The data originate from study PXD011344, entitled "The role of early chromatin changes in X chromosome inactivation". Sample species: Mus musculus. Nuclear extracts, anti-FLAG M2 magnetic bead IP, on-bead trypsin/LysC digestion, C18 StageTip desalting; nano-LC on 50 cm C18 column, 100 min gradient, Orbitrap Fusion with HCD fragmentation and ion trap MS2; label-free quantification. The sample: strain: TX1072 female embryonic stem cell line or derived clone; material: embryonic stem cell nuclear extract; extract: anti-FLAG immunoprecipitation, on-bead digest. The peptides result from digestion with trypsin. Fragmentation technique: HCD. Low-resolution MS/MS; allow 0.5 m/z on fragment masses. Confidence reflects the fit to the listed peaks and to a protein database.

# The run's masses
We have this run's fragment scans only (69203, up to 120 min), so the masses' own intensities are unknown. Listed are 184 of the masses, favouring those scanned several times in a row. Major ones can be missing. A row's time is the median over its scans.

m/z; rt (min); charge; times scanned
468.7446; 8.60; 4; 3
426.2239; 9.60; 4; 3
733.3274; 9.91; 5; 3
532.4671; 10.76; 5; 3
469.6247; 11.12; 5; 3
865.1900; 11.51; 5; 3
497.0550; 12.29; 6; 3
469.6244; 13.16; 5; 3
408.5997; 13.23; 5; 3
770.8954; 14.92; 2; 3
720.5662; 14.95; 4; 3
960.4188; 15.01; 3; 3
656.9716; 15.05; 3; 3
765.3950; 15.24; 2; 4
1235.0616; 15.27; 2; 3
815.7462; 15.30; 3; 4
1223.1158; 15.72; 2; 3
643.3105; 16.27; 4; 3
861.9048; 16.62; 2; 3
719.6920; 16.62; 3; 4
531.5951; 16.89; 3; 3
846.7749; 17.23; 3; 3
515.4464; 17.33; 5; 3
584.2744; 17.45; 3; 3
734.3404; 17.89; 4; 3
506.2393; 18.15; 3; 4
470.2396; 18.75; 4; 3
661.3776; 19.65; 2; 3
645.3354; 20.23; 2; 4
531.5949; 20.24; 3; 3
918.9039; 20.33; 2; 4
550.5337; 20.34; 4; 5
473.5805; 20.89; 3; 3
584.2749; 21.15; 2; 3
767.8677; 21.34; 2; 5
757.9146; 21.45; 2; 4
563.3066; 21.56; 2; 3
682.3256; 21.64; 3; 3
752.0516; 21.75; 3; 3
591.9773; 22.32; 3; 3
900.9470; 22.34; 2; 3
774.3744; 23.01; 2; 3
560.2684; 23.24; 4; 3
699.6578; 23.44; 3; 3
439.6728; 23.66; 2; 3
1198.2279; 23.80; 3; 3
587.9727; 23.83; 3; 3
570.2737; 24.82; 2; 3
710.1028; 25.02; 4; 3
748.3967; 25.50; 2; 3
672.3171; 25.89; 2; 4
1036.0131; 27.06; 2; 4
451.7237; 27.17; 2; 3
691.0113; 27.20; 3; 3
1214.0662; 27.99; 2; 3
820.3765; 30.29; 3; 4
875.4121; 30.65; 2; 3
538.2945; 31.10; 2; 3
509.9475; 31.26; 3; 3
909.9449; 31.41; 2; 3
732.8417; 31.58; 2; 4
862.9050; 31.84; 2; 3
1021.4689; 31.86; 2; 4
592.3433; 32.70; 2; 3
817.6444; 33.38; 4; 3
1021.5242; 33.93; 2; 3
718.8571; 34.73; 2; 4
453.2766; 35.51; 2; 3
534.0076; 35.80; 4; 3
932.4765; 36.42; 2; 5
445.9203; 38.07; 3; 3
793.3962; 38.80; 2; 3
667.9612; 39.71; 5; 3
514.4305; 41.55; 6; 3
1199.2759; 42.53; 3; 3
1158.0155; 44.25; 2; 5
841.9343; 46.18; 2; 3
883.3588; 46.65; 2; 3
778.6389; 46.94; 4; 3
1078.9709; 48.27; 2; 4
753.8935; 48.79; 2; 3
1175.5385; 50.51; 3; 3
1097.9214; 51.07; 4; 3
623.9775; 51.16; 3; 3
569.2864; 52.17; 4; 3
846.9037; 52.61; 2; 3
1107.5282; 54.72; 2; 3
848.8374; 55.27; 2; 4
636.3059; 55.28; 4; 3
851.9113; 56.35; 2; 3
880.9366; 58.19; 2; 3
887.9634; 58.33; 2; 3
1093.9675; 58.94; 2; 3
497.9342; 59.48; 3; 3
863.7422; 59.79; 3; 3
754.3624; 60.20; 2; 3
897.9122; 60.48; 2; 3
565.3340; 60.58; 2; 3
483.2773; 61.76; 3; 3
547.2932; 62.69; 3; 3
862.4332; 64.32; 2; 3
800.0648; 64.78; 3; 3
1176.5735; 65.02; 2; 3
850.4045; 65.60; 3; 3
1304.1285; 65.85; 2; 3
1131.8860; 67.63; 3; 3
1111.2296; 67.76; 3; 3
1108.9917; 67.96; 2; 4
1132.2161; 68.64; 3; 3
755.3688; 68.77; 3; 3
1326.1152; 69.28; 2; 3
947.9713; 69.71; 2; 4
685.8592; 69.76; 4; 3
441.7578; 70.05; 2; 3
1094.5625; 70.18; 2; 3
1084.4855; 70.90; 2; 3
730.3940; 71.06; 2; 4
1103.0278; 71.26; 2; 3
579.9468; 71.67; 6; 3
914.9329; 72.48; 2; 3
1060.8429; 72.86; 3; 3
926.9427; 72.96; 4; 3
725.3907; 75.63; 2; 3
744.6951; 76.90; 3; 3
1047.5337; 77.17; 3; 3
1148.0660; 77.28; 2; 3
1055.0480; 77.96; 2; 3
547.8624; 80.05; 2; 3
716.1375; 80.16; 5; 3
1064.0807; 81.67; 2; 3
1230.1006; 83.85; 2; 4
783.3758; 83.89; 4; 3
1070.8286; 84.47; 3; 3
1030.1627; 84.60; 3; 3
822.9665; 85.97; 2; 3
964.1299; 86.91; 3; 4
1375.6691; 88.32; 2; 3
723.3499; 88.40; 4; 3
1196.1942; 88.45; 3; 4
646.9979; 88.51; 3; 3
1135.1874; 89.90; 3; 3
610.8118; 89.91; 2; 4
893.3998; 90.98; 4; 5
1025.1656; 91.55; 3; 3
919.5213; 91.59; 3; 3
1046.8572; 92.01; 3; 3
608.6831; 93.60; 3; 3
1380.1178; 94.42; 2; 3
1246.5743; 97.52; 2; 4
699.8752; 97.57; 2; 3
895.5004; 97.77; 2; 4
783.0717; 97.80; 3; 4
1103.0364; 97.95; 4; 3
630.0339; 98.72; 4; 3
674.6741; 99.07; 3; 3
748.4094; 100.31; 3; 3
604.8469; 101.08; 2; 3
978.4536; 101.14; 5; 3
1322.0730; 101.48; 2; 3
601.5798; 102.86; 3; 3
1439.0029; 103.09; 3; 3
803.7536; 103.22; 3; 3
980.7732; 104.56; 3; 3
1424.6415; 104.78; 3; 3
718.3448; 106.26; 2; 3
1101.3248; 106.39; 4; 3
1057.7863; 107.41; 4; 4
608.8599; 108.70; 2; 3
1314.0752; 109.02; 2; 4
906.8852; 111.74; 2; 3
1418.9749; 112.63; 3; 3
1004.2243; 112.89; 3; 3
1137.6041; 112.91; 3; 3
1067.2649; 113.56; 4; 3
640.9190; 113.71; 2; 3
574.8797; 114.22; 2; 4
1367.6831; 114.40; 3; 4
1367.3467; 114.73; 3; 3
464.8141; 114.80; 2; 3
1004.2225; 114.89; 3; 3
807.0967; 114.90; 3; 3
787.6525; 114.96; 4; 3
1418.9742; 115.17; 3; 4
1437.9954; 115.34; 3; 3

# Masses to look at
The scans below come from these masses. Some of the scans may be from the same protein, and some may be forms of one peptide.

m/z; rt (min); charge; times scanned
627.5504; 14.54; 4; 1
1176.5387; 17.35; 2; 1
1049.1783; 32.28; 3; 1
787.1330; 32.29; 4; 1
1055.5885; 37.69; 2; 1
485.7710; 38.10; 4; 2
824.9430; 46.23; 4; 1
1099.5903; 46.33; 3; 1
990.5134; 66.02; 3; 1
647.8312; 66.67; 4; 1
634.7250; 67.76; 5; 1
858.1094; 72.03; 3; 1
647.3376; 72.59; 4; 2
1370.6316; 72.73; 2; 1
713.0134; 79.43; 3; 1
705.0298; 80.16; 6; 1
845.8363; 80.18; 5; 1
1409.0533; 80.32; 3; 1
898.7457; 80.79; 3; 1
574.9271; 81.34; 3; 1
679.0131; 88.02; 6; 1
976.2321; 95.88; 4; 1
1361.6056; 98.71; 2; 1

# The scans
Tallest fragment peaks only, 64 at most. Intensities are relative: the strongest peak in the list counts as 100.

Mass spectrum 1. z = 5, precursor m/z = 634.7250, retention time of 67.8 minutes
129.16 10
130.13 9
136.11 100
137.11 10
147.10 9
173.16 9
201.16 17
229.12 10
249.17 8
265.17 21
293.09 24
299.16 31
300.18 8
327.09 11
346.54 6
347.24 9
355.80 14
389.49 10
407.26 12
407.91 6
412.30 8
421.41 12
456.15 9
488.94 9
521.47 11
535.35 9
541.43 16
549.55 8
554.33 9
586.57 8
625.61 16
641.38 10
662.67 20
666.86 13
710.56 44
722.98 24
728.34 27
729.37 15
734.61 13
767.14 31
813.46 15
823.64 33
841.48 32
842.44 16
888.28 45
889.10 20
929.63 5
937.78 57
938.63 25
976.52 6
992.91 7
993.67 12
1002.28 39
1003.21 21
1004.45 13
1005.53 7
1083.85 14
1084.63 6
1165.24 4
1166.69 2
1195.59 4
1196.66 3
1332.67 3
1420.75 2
Marked peaks:
129.16 → y1-H2O
136.11 → Imm-Y
147.10 → y1
229.12 → y2-NH3
249.17 → b4^2+
347.24 → y3
421.41 → b8^2+
549.55 → y14^3+
554.33 → b5
625.61 → y16^3+
641.38 → b6
666.86 → y11^2+
710.56 → y12^2+
722.98 → y18^3+
728.34 → b7
729.37 → b7 13C
767.14 → y13^2+
813.46 → a8
823.64 → y14^2+
841.48 → b8
842.44 → b8 13C
888.28 → y15^2+
937.78 → y16^2+
976.52 → a9
992.91 → y17-H2O^2+
1002.28 → y17^2+
1083.85 → y18^2+
1165.24 → y19^2+
1195.59 → y10
1196.66 → y10 13C
1332.67 → y11
Best candidate: GRWPGSSLYYEVEILSHDNKSQLYTVK
Certainty: confident
Lower-ranked matches: none close
Source protein: Delta(14)-sterol reductase LBR (Lbr, Q3U9G9)

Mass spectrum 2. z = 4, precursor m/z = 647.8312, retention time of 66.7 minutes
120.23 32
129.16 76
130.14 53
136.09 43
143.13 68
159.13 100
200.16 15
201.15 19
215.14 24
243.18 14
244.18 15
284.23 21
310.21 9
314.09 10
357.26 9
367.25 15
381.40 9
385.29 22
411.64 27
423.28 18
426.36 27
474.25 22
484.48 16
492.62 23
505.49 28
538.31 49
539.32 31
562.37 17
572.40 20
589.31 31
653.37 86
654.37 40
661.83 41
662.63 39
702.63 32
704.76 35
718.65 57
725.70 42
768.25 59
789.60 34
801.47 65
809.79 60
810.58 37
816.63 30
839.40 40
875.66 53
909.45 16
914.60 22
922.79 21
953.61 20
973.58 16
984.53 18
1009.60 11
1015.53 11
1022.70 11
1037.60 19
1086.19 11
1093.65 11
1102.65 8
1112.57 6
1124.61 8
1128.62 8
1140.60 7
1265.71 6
Marked peaks:
129.16 → y1-H2O
136.09 → Imm-Y
143.13 → a2
159.13 → Imm-W
284.23 → b3
314.09 → b6^2+
357.26 → a4
367.25 → b4-H2O
385.29 → b4
423.28 → y3
538.31 → y4
653.37 → y5
654.37 → y5 13C
661.83 → b12^2+
718.65 → b13^2+
768.25 → b14^2+
789.60 → b7
809.79 → b15-H2O^2+
839.40 → y6
875.66 → b16^2+
953.61 → y7
1093.65 → y18-H2O^2+
1102.65 → y18^2+
1128.62 → b10
1265.71 → b11
Best candidate: GILTLKYPIEHGIVTNWDDM[Oxidation]EK
Certainty: confident
Lower-ranked matches: none close
Source protein: Actin, cytoplasmic 1 (Actb, P60710) (or a close relative)

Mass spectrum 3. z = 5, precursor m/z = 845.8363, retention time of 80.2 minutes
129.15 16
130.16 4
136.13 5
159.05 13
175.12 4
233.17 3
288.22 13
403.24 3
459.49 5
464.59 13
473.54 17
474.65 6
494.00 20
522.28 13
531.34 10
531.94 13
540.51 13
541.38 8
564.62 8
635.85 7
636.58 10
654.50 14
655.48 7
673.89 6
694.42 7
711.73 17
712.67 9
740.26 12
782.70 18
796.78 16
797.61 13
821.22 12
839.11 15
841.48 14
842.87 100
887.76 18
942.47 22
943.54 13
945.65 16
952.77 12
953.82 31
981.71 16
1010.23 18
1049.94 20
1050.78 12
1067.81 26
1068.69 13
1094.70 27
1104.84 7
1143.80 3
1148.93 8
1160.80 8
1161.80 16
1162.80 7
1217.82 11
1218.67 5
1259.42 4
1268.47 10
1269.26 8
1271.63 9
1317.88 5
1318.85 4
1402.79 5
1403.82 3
Marked peaks:
129.15 → a1
136.13 → Imm-Y
159.05 → Imm-W
175.12 → y1
288.22 → y2
473.54 → b8^2+
531.34 → y4
540.51 → y8^2+
654.50 → b6
655.48 → b6 13C
694.42 → y5
711.73 → b12^2+
740.26 → b13^2+
782.70 → b7
796.78 → b14^2+
841.48 → y6
942.47 → y7
943.54 → y7 13C
945.65 → b8
952.77 → y14^2+
953.82 → b17^2+
1010.23 → y15^2+
1049.94 → b26^3+
1067.81 → y16^2+
1148.93 → y27^3+
1160.80 → y17^2+
1161.80 → b20^2+
1217.82 → y18^2+
1268.47 → y19^2+
1317.88 → y20^2+
Best candidate: RGILTLKYPIEHGIVTNWDDMEKIWHHTFYNELR
Certainty: confident
Lower-ranked matches: none close
Source protein: Actin, cytoplasmic 1 (Actb, P60710) (or a close relative)

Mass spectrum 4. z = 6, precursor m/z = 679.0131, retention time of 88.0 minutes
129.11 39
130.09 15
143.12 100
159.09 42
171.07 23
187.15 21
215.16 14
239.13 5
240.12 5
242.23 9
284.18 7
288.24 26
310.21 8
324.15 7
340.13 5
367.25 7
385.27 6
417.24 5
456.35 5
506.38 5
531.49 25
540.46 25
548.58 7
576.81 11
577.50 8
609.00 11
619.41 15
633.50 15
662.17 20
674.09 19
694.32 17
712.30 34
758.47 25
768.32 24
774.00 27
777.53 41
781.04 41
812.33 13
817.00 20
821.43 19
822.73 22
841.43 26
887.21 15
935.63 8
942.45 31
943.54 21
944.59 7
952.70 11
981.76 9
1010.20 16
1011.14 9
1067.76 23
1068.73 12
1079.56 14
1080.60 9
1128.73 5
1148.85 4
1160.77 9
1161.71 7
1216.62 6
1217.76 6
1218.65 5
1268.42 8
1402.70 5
Against scan 3, this peptide measures about 156.11 Da lighter. The peaks in common include that scan's y6, y7, y8^2+, y14^2+, y15^2+, y16^2+, y17^2+ and y18^2+. Shifted by that mass, divided by the ion's charge: scan 3's b12^2+ to 633.50 (b11^2+ here), b13^2+ to 662.17 (b12^2+ here).
Marked peaks:
143.12 → a2
159.09 → Imm-W
171.07 → b2
284.18 → b3
288.24 → y2
367.25 → b4-H2O
385.27 → b4
417.24 → y3
540.46 → y8^2+
609.00 → y9^2+
633.50 → b11^2+
662.17 → b12^2+
694.32 → y5
712.30 → y16^3+
758.47 → y11^2+
774.00 → y17^3+
812.33 → y18^3+
841.43 → y6
887.21 → y13^2+
935.63 → y22^3+
942.45 → y7
943.54 → y7 13C
952.70 → y14^2+
1010.20 → y15^2+
1067.76 → y16^2+
1079.56 → y8
1080.60 → y8 13C
1128.73 → b10
1160.77 → y17^2+
1216.62 → y9
1217.76 → y18^2+
Best candidate: GILTLKYPIEHGIVTNWDDMEKIWHHTFYNELR
Certainty: confident
Lower-ranked matches: none close
Source protein: Actin, cytoplasmic 1 (Actb, P60710) (or a close relative)

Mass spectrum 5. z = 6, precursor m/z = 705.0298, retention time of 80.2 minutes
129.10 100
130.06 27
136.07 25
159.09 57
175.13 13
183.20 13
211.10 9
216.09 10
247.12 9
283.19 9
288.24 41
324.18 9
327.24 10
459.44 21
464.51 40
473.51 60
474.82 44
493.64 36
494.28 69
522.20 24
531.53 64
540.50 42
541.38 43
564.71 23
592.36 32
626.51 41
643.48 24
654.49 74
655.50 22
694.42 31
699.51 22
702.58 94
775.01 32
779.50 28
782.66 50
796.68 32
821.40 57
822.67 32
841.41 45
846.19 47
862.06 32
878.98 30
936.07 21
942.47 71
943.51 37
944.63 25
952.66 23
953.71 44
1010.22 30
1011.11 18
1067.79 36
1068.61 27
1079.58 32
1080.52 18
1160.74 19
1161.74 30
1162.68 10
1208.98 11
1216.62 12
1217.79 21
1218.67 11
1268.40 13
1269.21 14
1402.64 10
Same neutral mass as scan 3, at another charge and at about the same time. Recurring here: scan 3's y6, y7, y8^2+, y14^2+, y15^2+, y17^2+, y18^2+ and y19^2+.
Marked peaks:
129.10 → a1
136.07 → Imm-Y
159.09 → Imm-W
175.13 → y1
288.24 → y2
327.24 → b3
473.51 → b8^2+
522.20 → b9^2+
540.50 → y8^2+
541.38 → b5
654.49 → b6
655.50 → b6 13C
694.42 → y5
775.01 → b20^3+
782.66 → b7
796.68 → b14^2+
822.67 → y12^2+
841.41 → y6
846.19 → b15^2+ or y19^3+
878.98 → y20^3+
942.47 → y7
943.51 → y7 13C
952.66 → y14^2+
953.71 → b17^2+
1010.22 → y15^2+
1079.58 → y8
1080.52 → y8 13C
1160.74 → y17^2+
1161.74 → b20^2+
1216.62 → y9
1217.79 → y18^2+
1268.40 → y19^2+
1402.64 → y10 or y22^2+
Best candidate: RGILTLKYPIEHGIVTNWDDMEKIWHHTFYNELR
Certainty: confident
Lower-ranked matches: none close
Source protein: Actin, cytoplasmic 1 (Actb, P60710) (or a close relative)

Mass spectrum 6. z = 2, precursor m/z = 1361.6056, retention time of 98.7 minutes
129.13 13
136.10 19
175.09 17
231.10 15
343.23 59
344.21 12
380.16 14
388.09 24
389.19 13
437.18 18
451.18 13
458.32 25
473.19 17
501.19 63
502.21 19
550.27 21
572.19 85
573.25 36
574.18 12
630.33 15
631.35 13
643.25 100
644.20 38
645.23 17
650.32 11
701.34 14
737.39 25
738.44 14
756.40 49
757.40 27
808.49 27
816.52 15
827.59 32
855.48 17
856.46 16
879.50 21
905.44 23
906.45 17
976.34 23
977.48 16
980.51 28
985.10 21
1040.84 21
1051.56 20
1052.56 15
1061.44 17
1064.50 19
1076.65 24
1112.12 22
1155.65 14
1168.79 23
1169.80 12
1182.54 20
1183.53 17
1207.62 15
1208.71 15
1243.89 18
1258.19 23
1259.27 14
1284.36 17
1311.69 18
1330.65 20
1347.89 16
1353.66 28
Marked peaks:
175.09 → y1
343.23 → y3
388.09 → b3
458.32 → y4
473.19 → a4
501.19 → b4
502.21 → b4 13C
572.19 → b5
630.33 → y6
643.25 → b6
644.20 → b6 13C
701.34 → y7
756.40 → b7
757.40 → b7 13C
827.59 → y17^2+
855.48 → b8
905.44 → y9
906.45 → y9 13C
976.34 → y10
977.48 → y10 13C
1051.56 → b10-H2O
1052.56 → b10-H2O 13C
1155.65 → a11
1183.53 → b11
1207.62 → y12
Best candidate: [Acetyl]-DDDIAALVVDNGSGMCKAGFAGDDAPR
Certainty: confident
Lower-ranked matches: none close
Source protein: Actin, cytoplasmic 1 (Actb, P60710)

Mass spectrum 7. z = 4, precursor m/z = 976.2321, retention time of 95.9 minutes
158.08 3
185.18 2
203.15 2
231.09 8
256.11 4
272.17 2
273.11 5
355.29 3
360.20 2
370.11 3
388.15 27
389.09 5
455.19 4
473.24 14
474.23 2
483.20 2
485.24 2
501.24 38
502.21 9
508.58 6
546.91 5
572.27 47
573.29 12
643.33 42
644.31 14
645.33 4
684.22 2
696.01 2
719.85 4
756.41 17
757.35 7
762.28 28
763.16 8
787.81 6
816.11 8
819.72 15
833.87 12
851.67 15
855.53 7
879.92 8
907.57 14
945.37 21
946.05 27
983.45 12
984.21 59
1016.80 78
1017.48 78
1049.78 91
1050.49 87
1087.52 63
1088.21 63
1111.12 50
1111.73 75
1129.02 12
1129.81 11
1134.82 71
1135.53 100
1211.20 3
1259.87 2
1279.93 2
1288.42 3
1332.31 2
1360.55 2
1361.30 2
Compared with scan 6, the neutral mass is about 1179.70 Da heavier. The peaks in common include scan 6's b3, b4, b5, b6, b7 and b8.
Marked peaks:
158.08 → b1
256.11 → b2-NH3
272.17 → y2
273.11 → b2
360.20 → a3
370.11 → b3-H2O
388.15 → b3
389.09 → b3 13C
473.24 → a4
483.20 → b4-H2O
501.24 → b4
502.21 → b4 13C
572.27 → b5
573.29 → b5 13C
643.33 → b6
644.31 → b6 13C
756.41 → b7
757.35 → b7 13C
762.28 → y22^3+ or y14^2+
819.72 → y15^2+
855.53 → b8
907.57 → y27^3+
945.37 → y28^3+
1016.80 → y30^3+
1049.78 → y31^3+
1087.52 → y32^3+
1111.12 → y33^3+
1129.02 → y34-H2O^3+ or y34-NH3^3+
1134.82 → y34^3+
1288.42 → y25^2+
1360.55 → y27^2+
Best candidate: [Acetyl]-DDDIAALVVDNGSGMCKAGFAGDDAPRAVFPSIVGRPR
Certainty: confident
Lower-ranked matches: none close
Source protein: Actin, cytoplasmic 1 (Actb, P60710)

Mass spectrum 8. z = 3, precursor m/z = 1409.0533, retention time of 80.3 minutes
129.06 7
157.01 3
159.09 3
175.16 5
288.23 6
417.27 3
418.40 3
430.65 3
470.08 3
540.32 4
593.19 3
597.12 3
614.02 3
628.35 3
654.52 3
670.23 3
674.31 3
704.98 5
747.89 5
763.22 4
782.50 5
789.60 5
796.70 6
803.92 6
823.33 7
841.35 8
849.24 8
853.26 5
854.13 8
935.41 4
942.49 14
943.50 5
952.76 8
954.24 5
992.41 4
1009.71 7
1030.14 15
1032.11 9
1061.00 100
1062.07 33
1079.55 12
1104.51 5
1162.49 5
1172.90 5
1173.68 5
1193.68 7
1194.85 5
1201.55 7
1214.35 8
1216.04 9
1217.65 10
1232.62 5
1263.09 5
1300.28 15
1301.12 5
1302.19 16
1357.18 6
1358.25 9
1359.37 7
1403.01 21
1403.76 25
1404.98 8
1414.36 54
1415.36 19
Same neutral mass as scan 5, at another charge and at about the same time. The peaks in common include scan 5's y1, y2, y6, y7, y8, y8^2+, y14^2+ and y18^2+.
Marked peaks:
129.06 → a1
159.09 → Imm-W
175.16 → y1
288.23 → y2
417.27 → y3
540.32 → y8^2+
654.52 → b6
782.50 → b7
796.70 → b14^2+
823.33 → y6-H2O
841.35 → y6
942.49 → y7
943.50 → y7 13C
952.76 → y14^2+
1079.55 → y8
1217.65 → y18^2+
Best candidate: RGILTLKYPIEHGIVTNWDDMEKIWHHTFYNELR
Certainty: fairly confident
Lower-ranked matches: none close
Source protein: Actin, cytoplasmic 1 (Actb, P60710) (or a close relative)

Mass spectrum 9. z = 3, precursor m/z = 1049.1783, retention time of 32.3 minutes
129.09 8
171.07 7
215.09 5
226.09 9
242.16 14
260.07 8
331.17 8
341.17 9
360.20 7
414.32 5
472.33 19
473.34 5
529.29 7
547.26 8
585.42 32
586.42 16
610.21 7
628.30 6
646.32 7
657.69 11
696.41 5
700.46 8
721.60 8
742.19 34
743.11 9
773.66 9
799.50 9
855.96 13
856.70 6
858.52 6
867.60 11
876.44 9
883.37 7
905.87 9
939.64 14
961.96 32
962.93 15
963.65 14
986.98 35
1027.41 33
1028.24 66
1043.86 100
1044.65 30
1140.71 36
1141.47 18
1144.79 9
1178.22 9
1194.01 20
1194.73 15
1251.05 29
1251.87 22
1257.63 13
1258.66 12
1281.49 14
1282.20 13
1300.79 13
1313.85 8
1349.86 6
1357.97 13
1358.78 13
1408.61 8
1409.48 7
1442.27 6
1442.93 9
Marked peaks:
171.07 → b2-H2O
242.16 → b3-H2O
260.07 → b3
331.17 → b4
414.32 → b5-H2O
472.33 → y4
473.34 → y4 13C
529.29 → b6-H2O
547.26 → b6
585.42 → y5
586.42 → y5 13C
628.30 → b7-H2O
646.32 → b7
700.46 → y6
742.19 → y14^2+
858.52 → y8
905.87 → y26^3+
986.98 → y29^3+
1027.41 → y20^2+
1144.79 → b23^2+
1194.01 → y23^2+
1251.05 → y24^2+
1257.63 → y12
1258.66 → y12 13C
1281.49 → b26^2+
1357.97 → y26^2+
1408.61 → y27^2+
1442.93 → b29^2+
Best candidate: STAATDVNGFKPSGSENPKNNGNSADLPLSR
Certainty: fairly confident
Lower-ranked matches: none close
Source protein: OTU domain-containing protein 4 (Otud4, B2RRE7)

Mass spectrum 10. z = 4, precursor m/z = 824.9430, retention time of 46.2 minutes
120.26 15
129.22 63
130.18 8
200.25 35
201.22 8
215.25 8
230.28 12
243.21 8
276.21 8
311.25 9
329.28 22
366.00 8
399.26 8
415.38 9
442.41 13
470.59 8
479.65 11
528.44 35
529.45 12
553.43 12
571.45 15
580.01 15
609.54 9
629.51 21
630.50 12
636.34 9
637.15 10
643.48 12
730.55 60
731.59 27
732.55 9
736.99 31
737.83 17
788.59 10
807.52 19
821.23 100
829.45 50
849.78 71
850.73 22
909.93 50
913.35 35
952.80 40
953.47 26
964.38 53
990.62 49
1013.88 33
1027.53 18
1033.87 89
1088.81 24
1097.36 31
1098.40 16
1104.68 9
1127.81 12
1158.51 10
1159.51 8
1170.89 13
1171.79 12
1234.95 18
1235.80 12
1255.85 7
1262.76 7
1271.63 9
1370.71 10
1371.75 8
Marked peaks:
120.26 → Imm-F
129.22 → y1-H2O
200.25 → b2
311.25 → b3-H2O
329.28 → b3
366.00 → y6^2+
415.38 → y7^2+
442.41 → b4
479.65 → y8^2+
528.44 → y4
529.45 → y4 13C
571.45 → b5
580.01 → b10^2+
629.51 → y5
636.34 → b11^2+
643.48 → y18^3+
730.55 → y6
731.59 → y6 13C
821.23 → y15^2+
849.78 → y16^2+
909.93 → y25^3+
913.35 → b17^2+
952.80 → y26^3+ or b18-H2O^2+
964.38 → y18^2+
990.62 → y27^3+
1013.88 → y19^2+
1027.53 → b9-NH3
1097.36 → b21^2+
1104.68 → y9
1158.51 → b10
1159.51 → b10 13C
1170.89 → b22^2+
1234.95 → b23^2+
1255.85 → y23^2+
1262.76 → y11
1271.63 → b11
1370.71 → b12
1371.75 → b12 13C
Best candidate: AKEIESEEQNLVTKGPAPLGTFQVTTPQRK
Certainty: confident
Lower-ranked matches: none close
Source protein: Delta(14)-sterol reductase LBR (Lbr, Q3U9G9)

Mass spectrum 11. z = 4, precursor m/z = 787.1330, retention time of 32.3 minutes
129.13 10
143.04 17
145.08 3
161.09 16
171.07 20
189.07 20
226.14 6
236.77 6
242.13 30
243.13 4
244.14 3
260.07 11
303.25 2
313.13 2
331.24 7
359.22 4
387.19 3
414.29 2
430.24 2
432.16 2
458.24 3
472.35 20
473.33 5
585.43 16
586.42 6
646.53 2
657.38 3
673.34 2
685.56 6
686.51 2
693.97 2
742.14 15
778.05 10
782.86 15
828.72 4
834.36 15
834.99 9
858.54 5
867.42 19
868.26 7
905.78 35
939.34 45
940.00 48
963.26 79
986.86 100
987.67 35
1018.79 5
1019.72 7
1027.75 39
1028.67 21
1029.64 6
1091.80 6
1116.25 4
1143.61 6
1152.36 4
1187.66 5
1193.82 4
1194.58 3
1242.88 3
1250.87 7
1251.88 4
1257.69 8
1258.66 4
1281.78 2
The same neutral mass as scan 9, in a different charge state and at about the same time. Recurring here: scan 9's y8, y12, y14^2+, y20^2+, y23^2+, y24^2+, y26^3+ and y29^3+.
Marked peaks:
161.09 → a2
171.07 → b2-H2O
189.07 → b2
236.77 → y4^2+
242.13 → b3-H2O
260.07 → b3
303.25 → a4
313.13 → b4-H2O
331.24 → b4
414.29 → b5-H2O
432.16 → b5
472.35 → y4
473.33 → y4 13C
585.43 → y5
586.42 → y5 13C
742.14 → y14^2+
782.86 → precursor-H2O^4+
834.36 → y24^3+
858.54 → y8
867.42 → y25^3+
905.78 → y26^3+
939.34 → y27^3+
963.26 → y28^3+
986.86 → y29^3+
1027.75 → y20^2+
1091.80 → y21^2+
1143.61 → y11
1193.82 → y23^2+
1250.87 → y24^2+
1257.69 → y12
Best candidate: STAATDVNGFKPSGSENPKNNGNSADLPLSR
Certainty: confident
Lower-ranked matches: none close
Source protein: OTU domain-containing protein 4 (Otud4, B2RRE7)

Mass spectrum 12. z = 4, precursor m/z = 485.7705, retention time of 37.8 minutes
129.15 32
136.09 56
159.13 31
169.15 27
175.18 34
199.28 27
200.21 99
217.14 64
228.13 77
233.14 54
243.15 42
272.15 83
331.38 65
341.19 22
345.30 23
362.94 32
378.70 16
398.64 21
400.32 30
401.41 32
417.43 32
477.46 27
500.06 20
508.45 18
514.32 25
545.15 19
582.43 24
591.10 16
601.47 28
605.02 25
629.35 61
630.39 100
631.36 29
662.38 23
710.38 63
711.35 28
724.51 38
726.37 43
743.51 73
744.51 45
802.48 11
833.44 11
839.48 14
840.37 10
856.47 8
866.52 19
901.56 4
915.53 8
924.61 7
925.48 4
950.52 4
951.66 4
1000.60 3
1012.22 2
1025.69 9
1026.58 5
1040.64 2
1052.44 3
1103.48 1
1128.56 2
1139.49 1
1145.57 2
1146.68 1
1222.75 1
Marked peaks:
175.18 → y1
199.28 → a2
345.30 → b6^2+
362.94 → y6^2+
398.64 → y7^2+
400.32 → y3
500.06 → b9-H2O^2+
514.32 → y4
724.51 → y6
802.48 → b7
915.53 → b8
924.61 → y8
925.48 → y8 13C
1025.69 → y9
1026.58 → y9 13C
1145.57 → b10
1146.68 → b10 13C
Best candidate: PEEHPVLLTEAPLNPKR
Certainty: confident
Lower-ranked matches: none close
Source protein: a variant or close relative of Actin, cytoplasmic 1 (Actb, P60710)

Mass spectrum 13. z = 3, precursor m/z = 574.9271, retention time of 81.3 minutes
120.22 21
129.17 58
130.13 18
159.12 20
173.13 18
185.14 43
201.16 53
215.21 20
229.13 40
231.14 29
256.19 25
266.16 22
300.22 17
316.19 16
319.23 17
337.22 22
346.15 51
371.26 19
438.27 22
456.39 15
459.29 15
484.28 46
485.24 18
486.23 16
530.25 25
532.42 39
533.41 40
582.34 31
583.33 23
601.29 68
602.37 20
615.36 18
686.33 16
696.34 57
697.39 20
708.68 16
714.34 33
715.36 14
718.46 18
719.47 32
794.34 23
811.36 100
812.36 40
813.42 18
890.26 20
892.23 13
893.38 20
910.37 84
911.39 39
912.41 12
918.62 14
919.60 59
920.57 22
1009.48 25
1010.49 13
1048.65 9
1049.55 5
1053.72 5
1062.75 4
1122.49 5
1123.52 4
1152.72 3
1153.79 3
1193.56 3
Marked peaks:
129.17 → y1-H2O
231.14 → b2
346.15 → b3
438.27 → y4
459.29 → b4
530.25 → b5
582.34 → y6
601.29 → b6
602.37 → b6 13C
696.34 → y7
697.39 → y7 13C
714.34 → b7
715.36 → b7 13C
794.34 → y8-NH3
811.36 → y8
812.36 → y8 13C
893.38 → y9-NH3
910.37 → y9
911.39 → y9 13C
1009.48 → y10
1010.49 → y10 13C
1122.49 → y11
1123.52 → y11 13C
1193.56 → y12
Best candidate: DDDIAALVVDNGSGMCK
Certainty: confident
Lower-ranked matches: none close
Source protein: Actin, cytoplasmic 1 (Actb, P60710)

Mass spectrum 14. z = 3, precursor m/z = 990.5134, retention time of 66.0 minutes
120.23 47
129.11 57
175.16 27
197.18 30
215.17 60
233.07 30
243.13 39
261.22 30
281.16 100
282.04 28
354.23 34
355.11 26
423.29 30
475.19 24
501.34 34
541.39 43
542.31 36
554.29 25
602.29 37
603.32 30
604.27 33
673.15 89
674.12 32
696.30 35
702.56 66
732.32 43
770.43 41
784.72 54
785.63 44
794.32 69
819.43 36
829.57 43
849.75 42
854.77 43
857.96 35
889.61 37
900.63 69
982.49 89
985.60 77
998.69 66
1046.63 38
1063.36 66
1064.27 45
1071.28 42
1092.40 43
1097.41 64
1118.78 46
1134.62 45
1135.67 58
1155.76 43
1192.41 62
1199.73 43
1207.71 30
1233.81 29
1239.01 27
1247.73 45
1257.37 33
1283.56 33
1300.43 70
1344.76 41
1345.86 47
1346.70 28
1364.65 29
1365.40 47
Marked peaks:
120.23 → Imm-F
175.16 → y1
215.17 → a2
243.13 → b2
501.34 → y4
602.29 → y5
829.57 → y7
849.75 → y16^2+
1063.36 → y20^2+
1071.28 → b20^2+
1134.62 → y10
1247.73 → y11
1344.76 → y12
1364.65 → y25^2+
Best candidate: EIESEEQNLVTKGPAPLGTFQVTTPQR
Certainty: fairly confident
Lower-ranked matches: none close
Source protein: Delta(14)-sterol reductase LBR (Lbr, Q3U9G9)

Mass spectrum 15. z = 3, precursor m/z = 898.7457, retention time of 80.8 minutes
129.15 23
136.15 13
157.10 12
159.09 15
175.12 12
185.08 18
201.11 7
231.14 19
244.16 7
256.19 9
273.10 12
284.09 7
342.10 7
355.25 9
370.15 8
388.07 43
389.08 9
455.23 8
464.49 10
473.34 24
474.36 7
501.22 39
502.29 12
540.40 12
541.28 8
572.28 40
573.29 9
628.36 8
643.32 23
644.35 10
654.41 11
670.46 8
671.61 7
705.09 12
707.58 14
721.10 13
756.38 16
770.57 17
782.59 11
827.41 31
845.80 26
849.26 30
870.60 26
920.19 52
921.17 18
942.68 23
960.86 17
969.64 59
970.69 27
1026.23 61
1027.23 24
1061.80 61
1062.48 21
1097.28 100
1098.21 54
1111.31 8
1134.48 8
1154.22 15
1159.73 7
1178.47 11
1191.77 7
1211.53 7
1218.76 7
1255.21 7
Marked peaks:
157.10 → y1-H2O
175.12 → y1
273.10 → b2
370.15 → b3-H2O
388.07 → b3
389.08 → b3 13C
501.22 → b4
502.29 → b4 13C
572.28 → y6 or b5
643.32 → y7 or b6
756.38 → b7 or y16^2+
827.41 → a8
920.19 → y19^2+
969.64 → y20^2+
1026.23 → b20^2+ or y21^2+
1061.80 → b21^2+ or y22^2+
1097.28 → y23^2+
1154.22 → y24^2+
1211.53 → y25^2+
Best candidate: [Acetyl]-DDDIAALVVDNGSGM[Oxidation]CK[Methyl]AGFAGGDAPR
Certainty: fairly confident
Lower-ranked matches: none close
Source protein: a variant or close relative of Actin, cytoplasmic 1 (Actb, P60710)

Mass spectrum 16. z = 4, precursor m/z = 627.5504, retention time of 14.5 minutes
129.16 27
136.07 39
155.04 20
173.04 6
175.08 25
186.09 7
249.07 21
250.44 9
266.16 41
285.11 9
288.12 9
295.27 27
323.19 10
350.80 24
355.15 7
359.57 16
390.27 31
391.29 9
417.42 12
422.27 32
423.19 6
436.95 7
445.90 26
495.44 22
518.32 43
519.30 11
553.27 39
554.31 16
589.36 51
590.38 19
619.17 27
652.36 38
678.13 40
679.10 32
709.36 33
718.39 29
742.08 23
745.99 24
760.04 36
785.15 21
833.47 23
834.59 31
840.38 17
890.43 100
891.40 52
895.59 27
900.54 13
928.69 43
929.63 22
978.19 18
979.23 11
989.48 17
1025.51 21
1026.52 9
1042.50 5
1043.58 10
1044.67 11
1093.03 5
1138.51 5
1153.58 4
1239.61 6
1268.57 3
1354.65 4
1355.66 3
Marked peaks:
136.07 → Imm-Y
175.08 → y1
249.07 → b2-NH3
266.16 → b2
295.27 → y5^2+ or a3
323.19 → b3
355.15 → b7^2+
390.27 → y3
391.29 → y3 13C
417.42 → y7^2+
422.27 → b4
423.19 → b4 13C
445.90 → y8^2+
495.44 → y9^2+
518.32 → y4
519.30 → y4 13C
553.27 → b5
554.31 → b5 13C
589.36 → y5
590.38 → y5 13C
652.36 → b6
678.13 → y12^2+ or b13^2+
709.36 → b7
718.39 → y6
742.08 → y13^2+
760.04 → b14^2+
833.47 → y7
834.59 → y15^2+
840.38 → b8
890.43 → y8
891.40 → y8 13C
895.59 → b17^2+
928.69 → y17^2+
978.19 → y18^2+
989.48 → y9
1025.51 → b10
1026.52 → b10 13C
1043.58 → y19^2+
1093.03 → y20^2+
1153.58 → b11
1239.61 → y11
1268.57 → b12
1354.65 → y12
1355.66 → b13
Best candidate: HQGVMVGMGQKDSYVGDEAQSKR
Certainty: confident
Lower-ranked matches: none close
Source protein: Actin, cytoplasmic 1 (Actb, P60710) (or a close relative)

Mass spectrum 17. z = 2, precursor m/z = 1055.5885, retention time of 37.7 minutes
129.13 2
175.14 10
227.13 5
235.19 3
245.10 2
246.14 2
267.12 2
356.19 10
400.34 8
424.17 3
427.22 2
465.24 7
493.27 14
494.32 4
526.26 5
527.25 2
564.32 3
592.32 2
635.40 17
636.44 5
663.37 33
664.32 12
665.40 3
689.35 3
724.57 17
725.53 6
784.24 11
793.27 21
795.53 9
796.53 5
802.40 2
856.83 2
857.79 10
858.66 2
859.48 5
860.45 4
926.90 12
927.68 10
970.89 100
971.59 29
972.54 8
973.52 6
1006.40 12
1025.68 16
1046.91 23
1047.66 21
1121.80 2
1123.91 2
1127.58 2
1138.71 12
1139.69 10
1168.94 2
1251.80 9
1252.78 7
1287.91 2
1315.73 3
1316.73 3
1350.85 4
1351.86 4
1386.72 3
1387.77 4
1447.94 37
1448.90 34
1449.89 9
Relative to scan 12, the neutral mass is about 170.11 Da heavier. Shared peaks include that scan's y1, y3, y6 and y9. Shifted by that mass: that scan's b10 to 1315.73 (b12 here).
Marked peaks:
175.14 → y1
400.34 → y3
526.26 → b5
527.25 → b5 13C
635.40 → a6
663.37 → b6
664.32 → b6 13C
724.57 → y6
725.53 → y6 13C
784.24 → y14-H2O^2+
793.27 → y14^2+
795.53 → y7
796.53 → y7 13C
857.79 → y15^2+
859.48 → b8
860.45 → b8 13C
970.89 → y17^2+
1006.40 → y18^2+
1025.68 → y9
1046.91 → precursor-H2O^2+
1138.71 → y10
1139.69 → y10 13C
1251.80 → y11
1252.78 → y11 13C
1315.73 → b12
1316.73 → b12 13C
1350.85 → y12
1386.72 → b13
1387.77 → b13 13C
1447.94 → y13
1448.90 → y13 13C
Best candidate: VAPEEHPVLLTEAPLNPKR
Certainty: confident
Lower-ranked matches: none close
Source protein: a variant or close relative of Actin, cytoplasmic 1 (Actb, P60710)

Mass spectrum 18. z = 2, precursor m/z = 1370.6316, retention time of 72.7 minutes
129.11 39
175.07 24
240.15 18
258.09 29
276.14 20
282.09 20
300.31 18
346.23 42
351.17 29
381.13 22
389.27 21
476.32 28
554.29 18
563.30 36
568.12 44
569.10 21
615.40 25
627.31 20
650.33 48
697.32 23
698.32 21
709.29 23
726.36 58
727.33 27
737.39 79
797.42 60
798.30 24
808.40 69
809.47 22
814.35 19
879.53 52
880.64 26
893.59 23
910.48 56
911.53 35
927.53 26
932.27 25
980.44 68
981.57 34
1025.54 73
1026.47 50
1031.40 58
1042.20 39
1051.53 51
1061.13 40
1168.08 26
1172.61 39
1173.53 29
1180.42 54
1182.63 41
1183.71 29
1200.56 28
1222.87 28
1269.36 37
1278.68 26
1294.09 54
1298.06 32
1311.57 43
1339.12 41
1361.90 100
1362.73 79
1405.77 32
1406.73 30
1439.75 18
Marked peaks:
129.11 → y1-H2O
240.15 → b2-H2O
258.09 → b2
276.14 → y2
389.27 → y3
476.32 → y4
563.30 → y5
650.33 → y6
737.39 → y7
808.40 → y8
809.47 → y8 13C
879.53 → y9
880.64 → y9 13C
980.44 → y10
981.57 → y10 13C
1025.54 → b9
1026.47 → b9 13C
1051.53 → y11
1172.61 → b10
1173.53 → b10 13C
1182.63 → y12
1183.71 → y12 13C
1311.57 → y13
1361.90 → precursor-H2O^2+
1439.75 → y14
Best candidate: EKLC[Trioxidation]YVALGFEQEMATAASSSSLEK
Certainty: leaning
Lower-ranked matches: none close
Source protein: a variant or close relative of Actin, cytoplasmic 1 (Actb, P60710), if the peptide is right

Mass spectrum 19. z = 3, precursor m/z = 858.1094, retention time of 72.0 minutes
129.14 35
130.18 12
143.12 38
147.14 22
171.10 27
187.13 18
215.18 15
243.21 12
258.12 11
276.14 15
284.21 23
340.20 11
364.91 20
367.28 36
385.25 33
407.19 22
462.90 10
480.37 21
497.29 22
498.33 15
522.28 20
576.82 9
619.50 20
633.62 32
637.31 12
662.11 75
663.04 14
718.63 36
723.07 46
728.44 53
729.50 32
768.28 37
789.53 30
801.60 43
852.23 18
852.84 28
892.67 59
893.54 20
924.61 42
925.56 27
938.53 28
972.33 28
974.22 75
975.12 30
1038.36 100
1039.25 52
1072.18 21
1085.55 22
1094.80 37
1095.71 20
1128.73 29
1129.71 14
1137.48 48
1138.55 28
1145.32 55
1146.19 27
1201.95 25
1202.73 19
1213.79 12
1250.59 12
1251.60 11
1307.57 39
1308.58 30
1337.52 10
Relative to scan 2, the neutral mass is about 15.99 Da lighter. The peaks in common include that scan's b3, b4, b7, b10, b12^2+, b13^2+ and b14^2+. Shifted by that mass, divided by the ion's charge: scan 2's y3 to 407.19, y4 to 522.28, y5 to 637.31, y18^2+ to 1094.80.
Marked peaks:
129.14 → y1-H2O
143.12 → a2
147.14 → y1
171.10 → b2
258.12 → y2-H2O
276.14 → y2
284.21 → b3
385.25 → b4
407.19 → y3
480.37 → b5-H2O
522.28 → y4
633.62 → b11^2+
637.31 → y5
662.11 → b12^2+
718.63 → b13^2+
723.07 → y12^2+
768.28 → b14^2+
789.53 → b7
801.60 → y20^3+
852.23 → precursor-H2O^3+
892.67 → y15^2+
974.22 → y16^2+
1038.36 → y8
1039.25 → y8 13C
1085.55 → y18-H2O^2+
1094.80 → y18^2+
1128.73 → b10
1129.71 → b10 13C
1137.48 → y9
1138.55 → y9 13C
1145.32 → y19^2+
1201.95 → y20^2+
1213.79 → b21^2+
1250.59 → y10
1251.60 → y10 13C
1307.57 → y11
1308.58 → y11 13C
Best candidate: GILTLKYPIEHGIVTNWDDMEK
Certainty: confident
Lower-ranked matches: none close
Source protein: Actin, cytoplasmic 1 (Actb, P60710) (or a close relative)

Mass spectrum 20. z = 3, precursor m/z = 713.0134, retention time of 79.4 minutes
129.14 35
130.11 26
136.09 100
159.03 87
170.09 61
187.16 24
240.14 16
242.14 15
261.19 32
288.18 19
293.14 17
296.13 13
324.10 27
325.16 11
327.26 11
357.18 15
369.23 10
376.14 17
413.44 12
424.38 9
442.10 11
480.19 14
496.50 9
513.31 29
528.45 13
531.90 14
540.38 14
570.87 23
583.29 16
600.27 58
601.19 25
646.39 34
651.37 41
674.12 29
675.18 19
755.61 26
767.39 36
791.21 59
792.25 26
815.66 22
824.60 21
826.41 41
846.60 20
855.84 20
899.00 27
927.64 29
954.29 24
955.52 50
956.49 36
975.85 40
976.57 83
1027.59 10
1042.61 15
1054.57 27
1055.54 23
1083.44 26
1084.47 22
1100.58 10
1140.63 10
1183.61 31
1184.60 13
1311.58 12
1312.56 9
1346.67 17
Marked peaks:
129.14 → y1-H2O
136.09 → Imm-Y
159.03 → Imm-W
261.19 → y2
357.18 → y6^2+
376.14 → y3
513.31 → y4
570.87 → y14^3+
600.27 → y5
601.19 → y5 13C
651.37 → y17^3+
674.12 → y11^2+
755.61 → y12^2+
826.41 → y7
846.60 → y14-H2O^2+
855.84 → y14^2+
899.00 → y15^2+
927.64 → y16^2+
955.52 → y8
956.49 → y8 13C
975.85 → y17^2+
1054.57 → y9
1055.54 → y9 13C
1083.44 → b9
1183.61 → y10
1184.60 → y10 13C
1311.58 → b11
1312.56 → b11 13C
1346.67 → y11
Best candidate: WPGSSLYYEVEILSHDNK
Certainty: confident
Lower-ranked matches: none close
Source protein: Delta(14)-sterol reductase LBR (Lbr, Q3U9G9)

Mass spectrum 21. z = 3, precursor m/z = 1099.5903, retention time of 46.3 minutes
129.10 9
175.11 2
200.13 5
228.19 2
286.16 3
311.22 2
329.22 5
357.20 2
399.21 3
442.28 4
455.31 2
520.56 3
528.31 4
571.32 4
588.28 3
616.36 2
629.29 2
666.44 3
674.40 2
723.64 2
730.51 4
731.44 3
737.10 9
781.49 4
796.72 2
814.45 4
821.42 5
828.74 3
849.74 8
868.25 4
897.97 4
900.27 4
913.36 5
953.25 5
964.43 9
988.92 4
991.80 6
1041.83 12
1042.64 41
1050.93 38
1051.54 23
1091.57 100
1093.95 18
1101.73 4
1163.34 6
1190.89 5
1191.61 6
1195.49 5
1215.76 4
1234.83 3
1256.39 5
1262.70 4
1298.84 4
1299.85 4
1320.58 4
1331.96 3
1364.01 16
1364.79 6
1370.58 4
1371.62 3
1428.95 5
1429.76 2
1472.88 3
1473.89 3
Same neutral mass as scan 10, in a different charge state and at about the same time. Recurring here: scan 10's b12, b23^2+, y4, y5, y6, y11, y16^2+ and y18^2+.
Marked peaks:
129.10 → y1-H2O
200.13 → b2
311.22 → b3-H2O
329.22 → b3
442.28 → b4
528.31 → y4
571.32 → b5
629.29 → y5
730.51 → y6
737.10 → y13^2+
849.74 → y16^2+
964.43 → y18^2+
1050.93 → b29^3+
1093.95 → precursor-H2O^3+
1234.83 → b23^2+
1262.70 → y11
1364.01 → y25^2+
1370.58 → b12
1371.62 → b12 13C
1472.88 → y13
1473.89 → y13 13C
Best candidate: AKEIESEEQNLVTKGPAPLGTFQVTTPQRK
Certainty: confident
Lower-ranked matches: none close
Source protein: Delta(14)-sterol reductase LBR (Lbr, Q3U9G9)

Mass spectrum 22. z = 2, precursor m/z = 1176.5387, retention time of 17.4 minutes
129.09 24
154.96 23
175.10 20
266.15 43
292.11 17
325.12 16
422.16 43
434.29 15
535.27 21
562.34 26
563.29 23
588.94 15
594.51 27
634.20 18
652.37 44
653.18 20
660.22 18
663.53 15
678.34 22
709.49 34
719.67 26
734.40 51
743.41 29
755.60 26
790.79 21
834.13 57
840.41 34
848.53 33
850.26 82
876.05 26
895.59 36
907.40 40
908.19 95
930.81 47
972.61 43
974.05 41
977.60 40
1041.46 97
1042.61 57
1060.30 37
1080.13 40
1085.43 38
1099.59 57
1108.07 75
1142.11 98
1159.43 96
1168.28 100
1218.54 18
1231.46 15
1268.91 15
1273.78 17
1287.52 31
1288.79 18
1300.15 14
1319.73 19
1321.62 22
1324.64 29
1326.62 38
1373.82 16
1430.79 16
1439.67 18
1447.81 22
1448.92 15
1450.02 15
Marked peaks:
129.09 → y1-H2O
266.15 → b2
422.16 → b4
535.27 → b5-H2O
562.34 → y5
652.37 → b6
653.18 → b6 13C
660.22 → y6-NH3
678.34 → b13^2+
709.49 → b7
734.40 → y7
840.41 → b8
850.26 → y16^2+
895.59 → b17^2+
1326.62 → y12
Best candidate: HQGVMVGMGQKDSYVGDEAQSK at M+1
Certainty: tentative
Lower-ranked matches: HQGVMVGMGQKDSYVGDEAQ[Deamidated]SK (doubtful)
Source protein: Actin, cytoplasmic 1 (Actb, P60710) (or a close relative)

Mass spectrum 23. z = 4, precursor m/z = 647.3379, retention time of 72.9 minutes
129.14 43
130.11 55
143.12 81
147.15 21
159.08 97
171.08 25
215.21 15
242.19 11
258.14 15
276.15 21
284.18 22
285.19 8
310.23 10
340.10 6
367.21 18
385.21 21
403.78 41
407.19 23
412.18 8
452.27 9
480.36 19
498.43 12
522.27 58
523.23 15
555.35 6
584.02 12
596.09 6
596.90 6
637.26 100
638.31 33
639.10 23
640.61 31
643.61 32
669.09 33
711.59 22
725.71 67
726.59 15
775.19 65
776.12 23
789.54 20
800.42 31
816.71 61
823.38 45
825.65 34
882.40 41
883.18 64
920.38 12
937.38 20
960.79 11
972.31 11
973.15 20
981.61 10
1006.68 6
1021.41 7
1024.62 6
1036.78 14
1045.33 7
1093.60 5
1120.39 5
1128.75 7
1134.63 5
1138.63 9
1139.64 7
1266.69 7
Marked peaks:
129.14 → y1-H2O
130.11 → y1-NH3
143.12 → a2
147.15 → y1
159.08 → Imm-W
171.08 → b2
258.14 → y2-H2O
276.15 → y2
284.18 → b3
367.21 → b4-H2O
385.21 → b4
407.19 → y3
412.18 → y6^2+
480.36 → b5-H2O
498.43 → b5
522.27 → y4
523.23 → y4 13C
637.26 → y5
638.31 → y5 13C
640.61 → b11^2+
669.09 → b12^2+
725.71 → b13^2+
775.19 → b14^2+
816.71 → b15-H2O^2+
823.38 → y6
825.65 → b15^2+
882.40 → b16^2+
920.38 → y7-NH3
937.38 → y7
1021.41 → y8-NH3
1045.33 → y17^2+
1120.39 → y9-NH3
Best candidate: GILTLK[Methyl]YPIEHGIVTNWDDMEK
Certainty: doubtful
Lower-ranked matches: none close
Source protein: Actin, cytoplasmic 1 (Actb, P60710) (or a close relative), if the peptide is right

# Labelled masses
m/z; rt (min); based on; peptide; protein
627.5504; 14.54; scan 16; HQGVMVGMGQKDSYVGDEAQSKR; Actb (or a close relative)
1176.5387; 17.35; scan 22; HQGVMVGMGQKDSYVGDEAQSK at M+1 (uncertain); Actb (or a close relative)
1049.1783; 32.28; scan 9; STAATDVNGFKPSGSENPKNNGNSADLPLSR; Otud4
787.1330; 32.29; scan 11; STAATDVNGFKPSGSENPKNNGNSADLPLSR; Otud4
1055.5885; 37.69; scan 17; VAPEEHPVLLTEAPLNPKR; a variant or close relative of Actb
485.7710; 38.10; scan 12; PEEHPVLLTEAPLNPKR; a variant or close relative of Actb
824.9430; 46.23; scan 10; AKEIESEEQNLVTKGPAPLGTFQVTTPQRK; Lbr
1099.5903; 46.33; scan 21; AKEIESEEQNLVTKGPAPLGTFQVTTPQRK; Lbr
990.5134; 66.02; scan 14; EIESEEQNLVTKGPAPLGTFQVTTPQR; Lbr
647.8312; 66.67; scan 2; GILTLKYPIEHGIVTNWDDM[Oxidation]EK; Actb (or a close relative)
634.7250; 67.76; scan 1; GRWPGSSLYYEVEILSHDNKSQLYTVK; Lbr
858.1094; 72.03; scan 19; GILTLKYPIEHGIVTNWDDMEK; Actb (or a close relative)
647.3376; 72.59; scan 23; GILTLK[Methyl]YPIEHGIVTNWDDMEK (only a guess); Actb (or a close relative), if the peptide is right
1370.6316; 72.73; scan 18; EKLC[Trioxidation]YVALGFEQEMATAASSSSLEK (uncertain); a variant or close relative of Actb, if the peptide is right
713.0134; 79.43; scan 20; WPGSSLYYEVEILSHDNK; Lbr
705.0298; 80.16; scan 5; RGILTLKYPIEHGIVTNWDDMEKIWHHTFYNELR; Actb (or a close relative)
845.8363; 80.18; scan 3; RGILTLKYPIEHGIVTNWDDMEKIWHHTFYNELR; Actb (or a close relative)
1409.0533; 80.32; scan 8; RGILTLKYPIEHGIVTNWDDMEKIWHHTFYNELR; Actb (or a close relative)
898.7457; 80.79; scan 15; [Acetyl]-DDDIAALVVDNGSGM[Oxidation]CK[Methyl]AGFAGGDAPR; a variant or close relative of Actb
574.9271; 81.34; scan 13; DDDIAALVVDNGSGMCK; Actb
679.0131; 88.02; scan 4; GILTLKYPIEHGIVTNWDDMEKIWHHTFYNELR; Actb (or a close relative)
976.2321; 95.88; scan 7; [Acetyl]-DDDIAALVVDNGSGMCKAGFAGDDAPRAVFPSIVGRPR; Actb
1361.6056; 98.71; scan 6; [Acetyl]-DDDIAALVVDNGSGMCKAGFAGDDAPR; Actb

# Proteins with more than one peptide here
- Scans 1, 10, 14, 20 and 21: 4 peptides of Delta(14)-sterol reductase LBR (Lbr, Q3U9G9). These scans cover residues 14-40 and 187-216 of its 626 residues.
- Scans 2, 3, 4, 5, 6, 7, 8, 12, 13, 15, 16, 17, 19 and 22: 11 peptides of Actin, cytoplasmic 1 (Actb, P60710) or of its close relatives. Scans 18 and 23 may belong here too.